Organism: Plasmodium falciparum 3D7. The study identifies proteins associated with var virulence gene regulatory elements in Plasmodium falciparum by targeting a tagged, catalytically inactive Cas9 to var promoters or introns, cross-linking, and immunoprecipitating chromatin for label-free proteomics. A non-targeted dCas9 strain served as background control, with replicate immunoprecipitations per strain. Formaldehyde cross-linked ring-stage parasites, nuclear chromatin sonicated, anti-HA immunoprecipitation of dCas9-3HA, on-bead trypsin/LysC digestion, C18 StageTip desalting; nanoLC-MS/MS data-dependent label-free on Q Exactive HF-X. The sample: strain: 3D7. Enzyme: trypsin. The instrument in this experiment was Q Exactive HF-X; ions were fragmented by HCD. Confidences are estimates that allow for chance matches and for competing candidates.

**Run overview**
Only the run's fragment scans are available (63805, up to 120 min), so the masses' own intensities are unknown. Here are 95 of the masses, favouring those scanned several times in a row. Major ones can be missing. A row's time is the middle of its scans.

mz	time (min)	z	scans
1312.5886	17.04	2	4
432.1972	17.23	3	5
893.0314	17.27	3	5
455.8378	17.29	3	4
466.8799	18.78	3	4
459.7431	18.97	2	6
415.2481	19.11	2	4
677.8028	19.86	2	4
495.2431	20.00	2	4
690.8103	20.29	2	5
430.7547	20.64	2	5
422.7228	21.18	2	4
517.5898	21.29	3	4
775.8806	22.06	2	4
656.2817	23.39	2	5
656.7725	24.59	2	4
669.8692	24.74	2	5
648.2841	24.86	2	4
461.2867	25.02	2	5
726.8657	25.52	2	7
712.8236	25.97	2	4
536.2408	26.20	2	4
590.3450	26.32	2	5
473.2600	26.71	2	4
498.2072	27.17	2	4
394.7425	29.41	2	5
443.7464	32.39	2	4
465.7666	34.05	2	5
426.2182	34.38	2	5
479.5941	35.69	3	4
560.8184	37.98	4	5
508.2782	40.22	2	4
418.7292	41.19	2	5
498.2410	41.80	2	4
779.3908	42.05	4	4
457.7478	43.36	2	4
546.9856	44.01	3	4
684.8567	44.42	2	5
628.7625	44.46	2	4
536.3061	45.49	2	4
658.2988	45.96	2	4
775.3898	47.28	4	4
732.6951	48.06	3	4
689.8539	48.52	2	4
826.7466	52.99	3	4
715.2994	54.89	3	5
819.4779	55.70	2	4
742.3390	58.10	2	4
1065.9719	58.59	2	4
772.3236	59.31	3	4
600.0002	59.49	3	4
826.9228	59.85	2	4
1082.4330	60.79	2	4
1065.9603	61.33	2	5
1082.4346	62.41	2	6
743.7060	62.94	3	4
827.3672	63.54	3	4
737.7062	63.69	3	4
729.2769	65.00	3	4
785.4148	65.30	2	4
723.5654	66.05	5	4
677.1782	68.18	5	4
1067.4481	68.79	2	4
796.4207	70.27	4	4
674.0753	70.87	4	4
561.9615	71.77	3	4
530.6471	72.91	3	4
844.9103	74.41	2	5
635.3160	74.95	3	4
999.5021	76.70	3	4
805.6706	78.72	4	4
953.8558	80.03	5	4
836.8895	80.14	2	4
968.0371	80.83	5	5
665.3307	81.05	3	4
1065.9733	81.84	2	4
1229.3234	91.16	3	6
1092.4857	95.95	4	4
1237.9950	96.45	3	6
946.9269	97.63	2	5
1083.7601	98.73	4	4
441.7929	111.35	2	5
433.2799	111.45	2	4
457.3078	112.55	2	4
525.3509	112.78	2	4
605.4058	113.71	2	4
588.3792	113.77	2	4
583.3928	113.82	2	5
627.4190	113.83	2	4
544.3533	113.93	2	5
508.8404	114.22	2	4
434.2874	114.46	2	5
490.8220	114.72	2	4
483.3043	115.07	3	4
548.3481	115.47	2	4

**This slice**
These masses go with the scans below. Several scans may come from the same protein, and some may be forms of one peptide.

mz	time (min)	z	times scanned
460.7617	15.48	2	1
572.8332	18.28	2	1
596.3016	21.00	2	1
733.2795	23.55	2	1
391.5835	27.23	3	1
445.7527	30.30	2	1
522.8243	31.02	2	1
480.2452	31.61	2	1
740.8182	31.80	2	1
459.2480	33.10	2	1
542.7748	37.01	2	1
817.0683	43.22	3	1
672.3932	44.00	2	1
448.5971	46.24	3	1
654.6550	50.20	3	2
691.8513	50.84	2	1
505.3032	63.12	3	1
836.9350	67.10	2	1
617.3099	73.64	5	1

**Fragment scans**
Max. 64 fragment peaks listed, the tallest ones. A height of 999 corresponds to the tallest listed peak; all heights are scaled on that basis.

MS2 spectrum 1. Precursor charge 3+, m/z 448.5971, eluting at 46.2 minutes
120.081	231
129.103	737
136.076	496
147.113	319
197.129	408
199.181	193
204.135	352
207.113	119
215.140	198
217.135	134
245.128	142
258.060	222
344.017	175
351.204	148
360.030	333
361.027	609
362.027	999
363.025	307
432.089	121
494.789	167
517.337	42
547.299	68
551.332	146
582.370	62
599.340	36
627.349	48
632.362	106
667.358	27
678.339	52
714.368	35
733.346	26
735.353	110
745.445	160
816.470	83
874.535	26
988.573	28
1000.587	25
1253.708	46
Possible peptides:
1. ELLDKLDELKK: 0.99
Protein: 60S ribosomal protein L35, putative (PF3D7_1124900, Q8IIB4)
Fragment annotation:
120.081	231	?
129.103	737	y1-18
136.076	496	?
147.113	319	y1
197.129	408	?
199.181	193	?
204.135	352	?
207.113	119	?
215.140	198	a2
217.135	134	?
245.128	142	?
258.060	222	?
344.017	175	?
351.204	148	?
360.030	333	?
361.027	609	?
362.027	999	?
363.025	307	?
432.089	121	?
494.789	167	y8^2
517.337	42	y4
547.299	68	?
551.332	146	y9^2
582.370	62	?
599.340	36	b5
627.349	48	?
632.362	106	y5
667.358	27	?
678.339	52	?
714.368	35	?
733.346	26	?
735.353	110	?
745.445	160	y6
816.470	83	?
874.535	26	?
988.573	28	y8
1000.587	25	?
1253.708	46	?

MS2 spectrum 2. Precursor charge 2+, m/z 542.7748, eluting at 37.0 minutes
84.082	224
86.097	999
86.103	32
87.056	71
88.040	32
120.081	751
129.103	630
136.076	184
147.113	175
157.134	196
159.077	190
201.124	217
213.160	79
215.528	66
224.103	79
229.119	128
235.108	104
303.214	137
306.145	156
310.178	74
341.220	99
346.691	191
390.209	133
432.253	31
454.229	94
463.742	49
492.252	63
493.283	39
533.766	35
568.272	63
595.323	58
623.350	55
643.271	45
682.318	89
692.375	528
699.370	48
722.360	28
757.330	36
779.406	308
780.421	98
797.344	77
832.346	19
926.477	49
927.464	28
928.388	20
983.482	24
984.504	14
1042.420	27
Possible peptides:
1. TGFSPYEKR: 0.99
Protein: 60S ribosomal protein L36 (PF3D7_1109900, Q8I713)
Fragment annotation:
84.082	224	K-17 immonium
86.097	999	?
86.103	32	?
87.056	71	?
88.040	32	?
120.081	751	F immonium
129.103	630	?
136.076	184	Y immonium
147.113	175	?
157.134	196	?
159.077	190	b2
201.124	217	?
213.160	79	?
215.528	66	?
224.103	79	?
229.119	128	?
235.108	104	int. FS
303.214	137	y2
306.145	156	b3
310.178	74	?
341.220	99	?
346.691	191	y5^2
390.209	133	y6^2
432.253	31	y3
454.229	94	?
463.742	49	y7^2
492.252	63	y8^2
493.283	39	?
533.766	35	p-18^2
568.272	63	?
595.323	58	y4
623.350	55	?
643.271	45	?
682.318	89	?
692.375	528	y5
699.370	48	?
722.360	28	?
757.330	36	?
779.406	308	y6
780.421	98	?
797.344	77	?
832.346	19	?
926.477	49	y7
927.464	28	?
928.388	20	?
983.482	24	?
984.504	14	?
1042.420	27	?

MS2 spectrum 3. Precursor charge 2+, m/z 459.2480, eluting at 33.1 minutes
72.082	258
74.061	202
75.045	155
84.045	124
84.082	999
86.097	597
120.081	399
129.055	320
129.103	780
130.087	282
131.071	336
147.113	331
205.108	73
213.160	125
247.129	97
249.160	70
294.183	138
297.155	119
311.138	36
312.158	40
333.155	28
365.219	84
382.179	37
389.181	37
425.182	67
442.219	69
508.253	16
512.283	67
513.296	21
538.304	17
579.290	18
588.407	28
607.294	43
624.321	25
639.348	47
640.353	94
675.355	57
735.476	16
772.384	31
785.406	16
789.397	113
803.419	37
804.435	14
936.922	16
Possible peptides:
1. KNYFAFK: 0.99
Protein: Rhoptry-associated protein 1 (PF3D7_1410400, Q8ILZ1)
Fragment annotation:
72.082	258	?
74.061	202	?
75.045	155	?
84.045	124	?
84.082	999	K-17 immonium
86.097	597	?
120.081	399	F immonium
129.055	320	?
129.103	780	y1-18
130.087	282	y1-17
131.071	336	?
147.113	331	y1
205.108	73	?
213.160	125	?
247.129	97	?
249.160	70	?
294.183	138	y2
297.155	119	?
311.138	36	?
312.158	40	?
333.155	28	?
365.219	84	y3
382.179	37	int. YFA
389.181	37	b3-17
425.182	67	int. NYF
442.219	69	?
508.253	16	?
512.283	67	y4
513.296	21	?
538.304	17	?
579.290	18	?
588.407	28	?
607.294	43	b5-17
624.321	25	b5
639.348	47	?
640.353	94	?
675.355	57	y5
735.476	16	?
772.384	31	?
785.406	16	?
789.397	113	y6
803.419	37	?
804.435	14	?
936.922	16	?

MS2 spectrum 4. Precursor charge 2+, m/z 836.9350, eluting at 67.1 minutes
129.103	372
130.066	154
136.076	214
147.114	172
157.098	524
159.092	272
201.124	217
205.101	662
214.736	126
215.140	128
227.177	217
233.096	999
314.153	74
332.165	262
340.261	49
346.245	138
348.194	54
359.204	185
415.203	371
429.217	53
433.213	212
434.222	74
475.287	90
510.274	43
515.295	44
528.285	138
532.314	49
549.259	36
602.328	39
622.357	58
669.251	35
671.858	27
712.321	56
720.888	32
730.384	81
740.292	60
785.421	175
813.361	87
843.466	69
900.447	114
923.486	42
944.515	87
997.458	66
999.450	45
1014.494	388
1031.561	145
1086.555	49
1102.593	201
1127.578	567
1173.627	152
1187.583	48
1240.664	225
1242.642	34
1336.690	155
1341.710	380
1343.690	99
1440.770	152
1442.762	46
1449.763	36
Possible peptides:
1. TMVTIINDYFEAKK: 0.99
Protein: Rhoptry-associated protein 1 (PF3D7_1410400, Q8ILZ1)
Fragment annotation:
129.103	372	y1-18
130.066	154	?
136.076	214	Y immonium
147.114	172	y1
157.098	524	?
159.092	272	?
201.124	217	int. VT
205.101	662	a2
214.736	126	?
215.140	128	int. TI
227.177	217	int. II
233.096	999	b2
314.153	74	b3-18
332.165	262	b3
340.261	49	?
346.245	138	y3
348.194	54	?
359.204	185	?
415.203	371	b4-18
429.217	53	?
433.213	212	b4
434.222	74	?
475.287	90	y4
510.274	43	?
515.295	44	?
528.285	138	b5-18
532.314	49	?
549.259	36	?
602.328	39	?
622.357	58	y5
669.251	35	?
671.858	27	?
712.321	56	?
720.888	32	y12^2
730.384	81	?
740.292	60	?
785.421	175	y6
813.361	87	?
843.466	69	?
900.447	114	y7
923.486	42	?
944.515	87	?
997.458	66	y8-17
999.450	45	?
1014.494	388	y8
1031.561	145	?
1086.555	49	?
1102.593	201	?
1127.578	567	y9
1173.627	152	?
1187.583	48	?
1240.664	225	y10
1242.642	34	?
1336.690	155	?
1341.710	380	y11
1343.690	99	?
1440.770	152	y12
1442.762	46	?
1449.763	36	?

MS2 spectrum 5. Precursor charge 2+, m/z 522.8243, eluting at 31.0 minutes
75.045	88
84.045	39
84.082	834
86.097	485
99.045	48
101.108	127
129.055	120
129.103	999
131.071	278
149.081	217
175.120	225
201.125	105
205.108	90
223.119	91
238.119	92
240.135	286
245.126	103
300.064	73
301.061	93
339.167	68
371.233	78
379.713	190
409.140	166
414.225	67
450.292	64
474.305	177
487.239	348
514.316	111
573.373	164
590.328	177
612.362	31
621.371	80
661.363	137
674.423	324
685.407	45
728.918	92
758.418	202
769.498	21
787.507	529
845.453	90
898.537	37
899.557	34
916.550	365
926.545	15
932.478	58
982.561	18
Possible peptides:
1. KELTVIVSR: 0.99
Protein: Rhoptry-associated protein 1 (PF3D7_1410400, Q8ILZ1)
Fragment annotation:
75.045	88	?
84.045	39	E-18 immonium
84.082	834	K-17 immonium
86.097	485	L/I immonium
99.045	48	?
101.108	127	a1
129.055	120	?
129.103	999	?
131.071	278	?
149.081	217	?
175.120	225	y1
201.125	105	?
205.108	90	?
223.119	91	?
238.119	92	?
240.135	286	b2-18
245.126	103	y2-17
300.064	73	?
301.061	93	?
339.167	68	?
371.233	78	b3
379.713	190	?
409.140	166	?
414.225	67	?
450.292	64	?
474.305	177	y4
487.239	348	?
514.316	111	p-17^2
573.373	164	y5
590.328	177	?
612.362	31	?
621.371	80	?
661.363	137	?
674.423	324	y6
685.407	45	?
728.918	92	?
758.418	202	?
769.498	21	y7-18
787.507	529	y7
845.453	90	?
898.537	37	y8-18
899.557	34	?
916.550	365	y8
926.545	15	?
932.478	58	?
982.561	18	?
Apparently also in the isolation window: LSSPATLNSR, charge 2, m/z 523.29; its peaks: b2 = 201.125, y5 = 590.328, y6 = 661.363, y7 = 758.418, y8 = 845.453, y9 = 932.478

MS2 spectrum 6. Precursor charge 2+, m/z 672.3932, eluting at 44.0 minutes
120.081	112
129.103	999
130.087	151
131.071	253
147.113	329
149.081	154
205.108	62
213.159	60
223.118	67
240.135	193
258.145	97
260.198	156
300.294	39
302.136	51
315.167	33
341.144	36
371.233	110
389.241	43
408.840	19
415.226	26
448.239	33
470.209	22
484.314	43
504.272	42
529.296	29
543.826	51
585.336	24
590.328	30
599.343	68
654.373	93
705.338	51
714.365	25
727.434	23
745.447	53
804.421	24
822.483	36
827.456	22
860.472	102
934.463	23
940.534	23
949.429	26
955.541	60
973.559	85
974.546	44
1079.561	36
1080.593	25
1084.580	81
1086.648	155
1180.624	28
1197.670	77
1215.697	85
Possible peptides:
1. KELLDKLDELK: 0.99
Protein: 60S ribosomal protein L35, putative (PF3D7_1124900, Q8IIB4)
Fragment annotation:
120.081	112	?
129.103	999	y1-18
130.087	151	y1-17
131.071	253	?
147.113	329	y1
149.081	154	?
205.108	62	?
213.159	60	?
223.118	67	?
240.135	193	b2-18
258.145	97	b2
260.198	156	y2
300.294	39	?
302.136	51	?
315.167	33	?
341.144	36	?
371.233	110	b3
389.241	43	y3
408.840	19	?
415.226	26	?
448.239	33	?
470.209	22	?
484.314	43	b4
504.272	42	y4
529.296	29	?
543.826	51	y9^2
585.336	24	?
590.328	30	b10-18^2
599.343	68	b5
654.373	93	?
705.338	51	?
714.365	25	?
727.434	23	b6
745.447	53	y6
804.421	24	?
822.483	36	?
827.456	22	?
860.472	102	y7
934.463	23	?
940.534	23	?
949.429	26	?
955.541	60	b8
973.559	85	y8
974.546	44	?
1079.561	36	?
1080.593	25	?
1084.580	81	b9
1086.648	155	y9
1180.624	28	?
1197.670	77	b10
1215.697	85	y10

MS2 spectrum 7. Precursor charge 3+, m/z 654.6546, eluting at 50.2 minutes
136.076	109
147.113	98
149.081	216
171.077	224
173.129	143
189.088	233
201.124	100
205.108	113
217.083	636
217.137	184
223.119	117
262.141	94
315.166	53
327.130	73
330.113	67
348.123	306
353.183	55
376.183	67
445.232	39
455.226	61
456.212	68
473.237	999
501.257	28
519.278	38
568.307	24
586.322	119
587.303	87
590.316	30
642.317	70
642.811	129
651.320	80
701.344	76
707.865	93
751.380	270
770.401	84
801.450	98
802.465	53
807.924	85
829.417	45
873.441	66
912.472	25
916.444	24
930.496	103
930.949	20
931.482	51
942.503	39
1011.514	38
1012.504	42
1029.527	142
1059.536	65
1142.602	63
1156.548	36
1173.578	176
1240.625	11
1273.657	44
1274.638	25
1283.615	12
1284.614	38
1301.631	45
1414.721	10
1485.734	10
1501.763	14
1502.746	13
Possible peptides:
1. TDMLSLQNEESKIPNDK: 0.50
2. TDMLSIQNEESKIPNDK: 0.50
Protein: Rhoptry-associated protein 1 (PF3D7_1410400, Q8ILZ1)
Fragment annotation, assuming the first:
136.076	109	?
147.113	98	y1
149.081	216	?
171.077	224	?
173.129	143	int. LS-28
189.088	233	a2
201.124	100	int. LS
205.108	113	?
217.083	636	b2
217.137	184	?
223.119	117	?
262.141	94	y2
315.166	53	?
327.130	73	int. PND
330.113	67	b3-18
348.123	306	b3
353.183	55	?
376.183	67	y3
445.232	39	?
455.226	61	y4-18
456.212	68	y4-17
473.237	999	y4
501.257	28	?
519.278	38	?
568.307	24	y5-18
586.322	119	y5
587.303	87	?
590.316	30	?
642.317	70	y11-18^2
642.811	129	y11-17^2
651.320	80	y11^2
701.344	76	?
707.865	93	y12^2
751.380	270	y13^2
770.401	84	?
801.450	98	y7
802.465	53	?
807.924	85	y14^2
829.417	45	?
873.441	66	y15^2
912.472	25	?
916.444	24	?
930.496	103	y8
930.949	20	y16^2
931.482	51	?
942.503	39	?
1011.514	38	?
1012.504	42	?
1029.527	142	?
1059.536	65	y9
1142.602	63	?
1156.548	36	y10-17
1173.578	176	y10
1240.625	11	?
1273.657	44	?
1274.638	25	?
1283.615	12	y11-18
1284.614	38	y11-17
1301.631	45	y11
1414.721	10	y12
1485.734	10	?
1501.763	14	y13
1502.746	13	?

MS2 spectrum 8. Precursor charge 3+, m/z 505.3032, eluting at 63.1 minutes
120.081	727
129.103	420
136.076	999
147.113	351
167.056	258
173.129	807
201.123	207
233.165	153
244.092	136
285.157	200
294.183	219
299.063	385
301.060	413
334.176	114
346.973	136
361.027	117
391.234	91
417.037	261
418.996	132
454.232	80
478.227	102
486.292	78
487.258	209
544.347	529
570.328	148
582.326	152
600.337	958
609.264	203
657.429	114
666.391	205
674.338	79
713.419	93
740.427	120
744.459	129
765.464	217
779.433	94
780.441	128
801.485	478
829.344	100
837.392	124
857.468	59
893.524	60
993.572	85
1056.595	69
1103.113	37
Possible peptides:
1. KPSSSIIGSLGNLIK: 0.99
Protein: Rhoptry neck protein 4 (PF3D7_1116000, Q8IIK5)
Fragment annotation:
120.081	727	?
129.103	420	y1-18
136.076	999	?
147.113	351	y1
167.056	258	?
173.129	807	?
201.123	207	?
233.165	153	?
244.092	136	?
285.157	200	int. LGN
294.183	219	?
299.063	385	?
301.060	413	?
334.176	114	?
346.973	136	?
361.027	117	?
391.234	91	?
417.037	261	?
418.996	132	?
454.232	80	?
478.227	102	?
486.292	78	?
487.258	209	b5
544.347	529	y5
570.328	148	?
582.326	152	b6-18
600.337	958	b6
609.264	203	?
657.429	114	y6
666.391	205	?
674.338	79	?
713.419	93	b7
740.427	120	?
744.459	129	y7
765.464	217	?
779.433	94	?
780.441	128	?
801.485	478	y8
829.344	100	?
837.392	124	?
857.468	59	b9
893.524	60	?
993.572	85	?
1056.595	69	?
1103.113	37	?

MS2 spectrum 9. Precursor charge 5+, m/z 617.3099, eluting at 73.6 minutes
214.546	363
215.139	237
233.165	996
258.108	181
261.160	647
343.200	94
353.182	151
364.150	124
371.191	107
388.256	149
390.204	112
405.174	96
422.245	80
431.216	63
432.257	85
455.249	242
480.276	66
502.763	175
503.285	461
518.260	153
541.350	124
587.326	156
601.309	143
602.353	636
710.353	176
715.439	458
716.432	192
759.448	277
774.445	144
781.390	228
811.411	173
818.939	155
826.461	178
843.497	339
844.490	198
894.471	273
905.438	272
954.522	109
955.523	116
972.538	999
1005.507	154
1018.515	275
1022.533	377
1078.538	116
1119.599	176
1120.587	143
Possible peptides: unidentified
Part of the spectrum fits: LFEQIVDQIK, charge 2, m/z 616.85; its peaks: b2 = 261.160, y3 = 388.256, b3 = 390.204, y4 = 503.285, b4 = 518.260, y5 = 602.353, y6 = 715.439, y7 = 843.497, y8 = 972.538, y9 = 1119.599

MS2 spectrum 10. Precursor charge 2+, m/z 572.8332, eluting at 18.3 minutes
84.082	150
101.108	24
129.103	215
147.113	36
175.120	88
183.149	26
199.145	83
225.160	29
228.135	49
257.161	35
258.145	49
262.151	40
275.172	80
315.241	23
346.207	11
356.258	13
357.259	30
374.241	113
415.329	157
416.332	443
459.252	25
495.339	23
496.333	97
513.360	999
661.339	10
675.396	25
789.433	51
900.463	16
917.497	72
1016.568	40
Possible peptides:
1. KVQNFPQRK: 0.80
2. KVQNFPRQK: 0.10
Protein: 60S ribosomal protein L35, putative (PF3D7_1124900, Q8IIB4), if the peptide is right
Fragment annotation, assuming the first:
84.082	150	K-17 immonium
101.108	24	a1
129.103	215	y1-18
147.113	36	y1
175.120	88	?
183.149	26	?
199.145	83	?
225.160	29	?
228.135	49	?
257.161	35	?
258.145	49	?
262.151	40	?
275.172	80	?
315.241	23	?
346.207	11	?
356.258	13	?
357.259	30	?
374.241	113	?
415.329	157	?
416.332	443	?
459.252	25	y7^2
495.339	23	?
496.333	97	?
513.360	999	?
661.339	10	?
675.396	25	y5
789.433	51	y6
900.463	16	y7-17
917.497	72	y7
1016.568	40	y8

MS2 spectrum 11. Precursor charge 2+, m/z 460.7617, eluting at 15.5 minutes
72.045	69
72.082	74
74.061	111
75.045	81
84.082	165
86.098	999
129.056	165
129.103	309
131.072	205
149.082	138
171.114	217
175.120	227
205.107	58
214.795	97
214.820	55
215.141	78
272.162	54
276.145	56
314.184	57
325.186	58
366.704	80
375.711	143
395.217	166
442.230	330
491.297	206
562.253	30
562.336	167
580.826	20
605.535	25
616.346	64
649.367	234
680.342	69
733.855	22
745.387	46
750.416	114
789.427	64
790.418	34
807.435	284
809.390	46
Possible peptides:
1. IGTSASTKR: 0.99
Protein: 60S ribosomal protein L36 (PF3D7_1109900, Q8I713)
Fragment annotation:
72.045	69	?
72.082	74	?
74.061	111	T immonium
75.045	81	?
84.082	165	K-17 immonium
86.098	999	L/I immonium
129.056	165	?
129.103	309	?
131.072	205	?
149.082	138	?
171.114	217	b2
175.120	227	y1
205.107	58	?
214.795	97	?
214.820	55	?
215.141	78	?
272.162	54	b3
276.145	56	?
314.184	57	?
325.186	58	y6^2
366.704	80	y7-18^2
375.711	143	y7^2
395.217	166	y8-18^2
442.230	330	?
491.297	206	y4
562.253	30	?
562.336	167	y5
580.826	20	?
605.535	25	?
616.346	64	?
649.367	234	y6
680.342	69	?
733.855	22	?
745.387	46	?
750.416	114	y7
789.427	64	y8-18
790.418	34	y8-17
807.435	284	y8
809.390	46	?

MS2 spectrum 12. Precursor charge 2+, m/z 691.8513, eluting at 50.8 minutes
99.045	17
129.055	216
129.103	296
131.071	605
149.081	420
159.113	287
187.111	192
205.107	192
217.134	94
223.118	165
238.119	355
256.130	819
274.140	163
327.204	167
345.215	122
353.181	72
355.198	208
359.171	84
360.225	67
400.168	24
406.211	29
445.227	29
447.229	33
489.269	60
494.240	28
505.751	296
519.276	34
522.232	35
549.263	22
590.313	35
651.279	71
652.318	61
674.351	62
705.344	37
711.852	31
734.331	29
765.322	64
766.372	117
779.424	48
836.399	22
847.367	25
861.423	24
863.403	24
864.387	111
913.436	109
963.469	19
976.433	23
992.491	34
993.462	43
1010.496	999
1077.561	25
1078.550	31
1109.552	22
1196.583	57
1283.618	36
Possible peptides:
1. VSSVPFNYENVK: 0.99
Protein: Rhoptry neck protein 4 (PF3D7_1116000, Q8IIK5)
Fragment annotation:
99.045	17	?
129.055	216	?
129.103	296	y1-18
131.071	605	?
149.081	420	?
159.113	287	a2
187.111	192	b2
205.107	192	?
217.134	94	?
223.118	165	?
238.119	355	?
256.130	819	b3-18
274.140	163	b3
327.204	167	?
345.215	122	?
353.181	72	?
355.198	208	b4-18
359.171	84	int. PFN
360.225	67	y3
400.168	24	?
406.211	29	?
445.227	29	?
447.229	33	?
489.269	60	y4
494.240	28	?
505.751	296	y8^2
519.276	34	?
522.232	35	int. PFNY
549.263	22	?
590.313	35	?
651.279	71	int. PFNYE
652.318	61	y5
674.351	62	?
705.344	37	?
711.852	31	?
734.331	29	?
765.322	64	int. PFNYEN
766.372	117	y6
779.424	48	?
836.399	22	?
847.367	25	?
861.423	24	?
863.403	24	?
864.387	111	?
913.436	109	y7
963.469	19	?
976.433	23	?
992.491	34	y8-18
993.462	43	y8-17
1010.496	999	y8
1077.561	25	?
1078.550	31	?
1109.552	22	y9
1196.583	57	y10
1283.618	36	y11

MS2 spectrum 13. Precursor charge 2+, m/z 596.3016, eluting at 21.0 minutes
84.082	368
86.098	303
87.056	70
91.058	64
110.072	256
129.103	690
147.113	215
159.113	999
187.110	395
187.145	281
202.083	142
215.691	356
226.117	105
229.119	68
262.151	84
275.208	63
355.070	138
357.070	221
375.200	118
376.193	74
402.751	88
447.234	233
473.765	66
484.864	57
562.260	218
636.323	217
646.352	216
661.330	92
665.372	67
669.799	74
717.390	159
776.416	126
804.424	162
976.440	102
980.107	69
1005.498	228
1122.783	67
Possible peptides:
1. SVSNSAGTLNNK: 0.99
Protein: Transcription initiation factor IIF subunit beta, putative (PF3D7_1144600, Q8IHS1)
Fragment annotation:
84.082	368	K-17 immonium
86.098	303	L/I immonium
87.056	70	N immonium
91.058	64	?
110.072	256	?
129.103	690	y1-18
147.113	215	y1
159.113	999	a2
187.110	395	b2
187.145	281	?
202.083	142	?
215.691	356	?
226.117	105	?
229.119	68	?
262.151	84	?
275.208	63	?
355.070	138	?
357.070	221	?
375.200	118	y3
376.193	74	?
402.751	88	?
447.234	233	?
473.765	66	?
484.864	57	?
562.260	218	?
636.323	217	?
646.352	216	y6
661.330	92	?
665.372	67	?
669.799	74	?
717.390	159	y7
776.416	126	?
804.424	162	y8
976.440	102	?
980.107	69	?
1005.498	228	y10
1122.783	67	?

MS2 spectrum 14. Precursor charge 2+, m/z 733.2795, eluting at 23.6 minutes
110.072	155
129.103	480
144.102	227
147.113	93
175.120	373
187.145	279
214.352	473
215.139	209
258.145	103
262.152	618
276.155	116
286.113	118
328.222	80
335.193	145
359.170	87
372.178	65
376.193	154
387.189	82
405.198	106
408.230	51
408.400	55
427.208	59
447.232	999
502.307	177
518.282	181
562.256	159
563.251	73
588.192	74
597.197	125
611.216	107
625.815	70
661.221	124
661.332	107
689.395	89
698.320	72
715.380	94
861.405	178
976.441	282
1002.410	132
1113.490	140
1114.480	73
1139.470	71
Possible peptides: no confident match

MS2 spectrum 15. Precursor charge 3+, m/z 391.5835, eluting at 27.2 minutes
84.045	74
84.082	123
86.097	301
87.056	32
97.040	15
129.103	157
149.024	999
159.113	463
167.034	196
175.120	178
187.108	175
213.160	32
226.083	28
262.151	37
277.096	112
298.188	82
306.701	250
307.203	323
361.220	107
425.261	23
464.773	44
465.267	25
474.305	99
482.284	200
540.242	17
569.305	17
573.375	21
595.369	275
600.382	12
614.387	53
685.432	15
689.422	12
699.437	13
Compared with scan 5, the neutral mass is about 128.09 Da heavier. The peaks in common include scan 5's y1, y4 and y5.
Possible peptides:
1. KKELTVIVSR: 0.99
Protein: Rhoptry-associated protein 1 (PF3D7_1410400, Q8ILZ1)
Fragment annotation:
84.045	74	E-18 immonium
84.082	123	K-17 immonium
86.097	301	L/I immonium
87.056	32	?
97.040	15	?
129.103	157	b2^2
149.024	999	?
159.113	463	?
167.034	196	?
175.120	178	y1
187.108	175	?
213.160	32	?
226.083	28	?
262.151	37	y2
277.096	112	?
298.188	82	?
306.701	250	?
307.203	323	?
361.220	107	y3
425.261	23	?
464.773	44	?
465.267	25	?
474.305	99	y4
482.284	200	?
540.242	17	?
569.305	17	?
573.375	21	y5
595.369	275	?
600.382	12	b5
614.387	53	?
685.432	15	?
689.422	12	?
699.437	13	b6

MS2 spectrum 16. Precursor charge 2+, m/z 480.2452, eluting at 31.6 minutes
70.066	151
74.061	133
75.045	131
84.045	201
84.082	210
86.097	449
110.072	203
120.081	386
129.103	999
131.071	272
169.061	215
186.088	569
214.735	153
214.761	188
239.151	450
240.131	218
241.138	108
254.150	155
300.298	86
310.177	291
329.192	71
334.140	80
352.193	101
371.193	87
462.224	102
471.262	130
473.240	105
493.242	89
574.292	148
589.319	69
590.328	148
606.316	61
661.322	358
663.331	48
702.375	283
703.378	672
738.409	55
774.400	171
Possible peptides:
1. ANISTYYK: 0.99
Protein: Rhoptry neck protein 4 (PF3D7_1116000, Q8IIK5)
Fragment annotation:
70.066	151	?
74.061	133	T immonium
75.045	131	?
84.045	201	?
84.082	210	K-17 immonium
86.097	449	L/I immonium
110.072	203	?
120.081	386	?
129.103	999	y1-18
131.071	272	?
169.061	215	b2-17
186.088	569	b2
214.735	153	?
214.761	188	?
239.151	450	?
240.131	218	?
241.138	108	?
254.150	155	?
300.298	86	?
310.177	291	y2
329.192	71	?
334.140	80	?
352.193	101	?
371.193	87	?
462.224	102	?
471.262	130	?
473.240	105	y3
493.242	89	?
574.292	148	y4
589.319	69	?
590.328	148	?
606.316	61	?
661.322	358	y5
663.331	48	?
702.375	283	?
703.378	672	?
738.409	55	?
774.400	171	y6

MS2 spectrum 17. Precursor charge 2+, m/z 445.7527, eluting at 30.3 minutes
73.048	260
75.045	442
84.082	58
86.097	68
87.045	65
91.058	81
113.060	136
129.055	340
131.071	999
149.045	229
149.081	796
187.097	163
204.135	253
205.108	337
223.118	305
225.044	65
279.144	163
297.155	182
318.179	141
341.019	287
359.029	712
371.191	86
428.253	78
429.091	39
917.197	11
Possible peptides: unknown

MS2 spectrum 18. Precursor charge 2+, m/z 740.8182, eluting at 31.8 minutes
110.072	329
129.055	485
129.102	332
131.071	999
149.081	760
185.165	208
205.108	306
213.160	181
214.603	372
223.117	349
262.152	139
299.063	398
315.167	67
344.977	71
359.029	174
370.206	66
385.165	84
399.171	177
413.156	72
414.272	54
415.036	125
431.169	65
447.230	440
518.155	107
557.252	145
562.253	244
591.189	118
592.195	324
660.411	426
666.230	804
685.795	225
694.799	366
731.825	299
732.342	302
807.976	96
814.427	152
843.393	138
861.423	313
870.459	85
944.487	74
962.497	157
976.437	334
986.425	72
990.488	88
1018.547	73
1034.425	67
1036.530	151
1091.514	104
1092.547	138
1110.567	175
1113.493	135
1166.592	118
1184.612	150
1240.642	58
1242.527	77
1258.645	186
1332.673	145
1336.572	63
Possible peptides: none found

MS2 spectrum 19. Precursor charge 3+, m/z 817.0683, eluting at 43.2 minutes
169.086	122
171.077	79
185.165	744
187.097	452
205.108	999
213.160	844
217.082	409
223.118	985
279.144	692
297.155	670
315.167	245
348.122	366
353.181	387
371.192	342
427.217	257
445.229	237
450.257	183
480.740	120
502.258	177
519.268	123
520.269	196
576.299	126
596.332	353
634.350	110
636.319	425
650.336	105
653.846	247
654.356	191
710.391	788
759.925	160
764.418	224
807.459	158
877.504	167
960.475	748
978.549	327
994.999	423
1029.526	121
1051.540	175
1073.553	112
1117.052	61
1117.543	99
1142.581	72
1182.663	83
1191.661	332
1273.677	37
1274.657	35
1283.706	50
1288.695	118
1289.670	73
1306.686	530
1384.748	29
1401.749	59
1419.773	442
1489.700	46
Possible peptides:
1. TDMLSLQNEESKIPNDKSANSK: 0.45
2. TDMLSIQNEESKIPNDKSANSK: 0.45
Protein: Rhoptry-associated protein 1 (PF3D7_1410400, Q8ILZ1)
Fragment annotation, assuming the first:
169.086	122	?
171.077	79	?
185.165	744	?
187.097	452	?
205.108	999	?
213.160	844	?
217.082	409	b2
223.118	985	?
279.144	692	?
297.155	670	?
315.167	245	?
348.122	366	b3
353.181	387	?
371.192	342	?
427.217	257	?
445.229	237	?
450.257	183	?
480.740	120	y9^2
502.258	177	?
519.268	123	?
520.269	196	?
576.299	126	?
596.332	353	?
634.350	110	y6
636.319	425	?
650.336	105	?
653.846	247	?
654.356	191	?
710.391	788	?
759.925	160	?
764.418	224	?
807.459	158	?
877.504	167	?
960.475	748	y9
978.549	327	?
994.999	423	y18^2
1029.526	121	?
1051.540	175	y19^2
1073.553	112	y10
1117.052	61	y20^2
1117.543	99	?
1142.581	72	?
1182.663	83	?
1191.661	332	?
1273.677	37	?
1274.657	35	?
1283.706	50	?
1288.695	118	y12
1289.670	73	?
1306.686	530	?
1384.748	29	?
1401.749	59	?
1419.773	442	?
1489.700	46	b13

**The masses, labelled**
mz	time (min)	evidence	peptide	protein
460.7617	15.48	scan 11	IGTSASTKR	60S ribosomal protein L36 (Q8I713)
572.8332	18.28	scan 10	KVQNFPQRK (uncertain)	60S ribosomal protein L35, putative (Q8IIB4), if the peptide is right
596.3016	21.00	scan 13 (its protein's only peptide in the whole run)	SVSNSAGTLNNK	Transcription initiation factor IIF subunit beta, putative (Q8IHS1) (rests on one peptide)
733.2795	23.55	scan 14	not assigned	-
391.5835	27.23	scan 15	KKELTVIVSR	Rhoptry-associated protein 1 (Q8ILZ1)
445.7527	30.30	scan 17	not assigned	-
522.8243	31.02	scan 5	KELTVIVSR	Rhoptry-associated protein 1 (Q8ILZ1)
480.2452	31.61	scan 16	ANISTYYK	Rhoptry neck protein 4 (Q8IIK5)
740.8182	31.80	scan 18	not assigned	-
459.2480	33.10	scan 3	KNYFAFK	Rhoptry-associated protein 1 (Q8ILZ1)
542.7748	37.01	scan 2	TGFSPYEKR	60S ribosomal protein L36 (Q8I713)
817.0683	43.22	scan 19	TDMLSLQNEESKIPNDKSANSK (I or L uncertain)	Rhoptry-associated protein 1 (Q8ILZ1)
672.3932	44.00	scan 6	KELLDKLDELK	60S ribosomal protein L35, putative (Q8IIB4)
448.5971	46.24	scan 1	ELLDKLDELKK	60S ribosomal protein L35, putative (Q8IIB4)
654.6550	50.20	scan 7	TDMLSLQNEESKIPNDK (I or L uncertain)	Rhoptry-associated protein 1 (Q8ILZ1)
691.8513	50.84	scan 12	VSSVPFNYENVK	Rhoptry neck protein 4 (Q8IIK5)
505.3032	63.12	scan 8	KPSSSIIGSLGNLIK	Rhoptry neck protein 4 (Q8IIK5)
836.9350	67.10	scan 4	TMVTIINDYFEAKK	Rhoptry-associated protein 1 (Q8ILZ1)
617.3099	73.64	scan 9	not assigned	-

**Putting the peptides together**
- Scans 1 and 6: 2 peptides of 60S ribosomal protein L35, putative (PF3D7_1124900, Q8IIB4). These scans cover residues 15-26 of its 124 residues. Scan 10 may belong here too.
- Scans 2 and 11: 2 peptides of 60S ribosomal protein L36 (PF3D7_1109900, Q8I713). These scans cover residues 52-60 and 67-75 of its 112 residues.
- Scans 3, 4, 5, 7, 15 and 19: 6 peptides of Rhoptry-associated protein 1 (PF3D7_1410400, Q8ILZ1). These scans cover residues 689-711, 714-735 and 773-779 of its 782 residues.
- Scans 8, 12 and 16: 3 peptides of Rhoptry neck protein 4 (PF3D7_1116000, Q8IIK5). These scans cover residues 1008-1042 of its 1201 residues.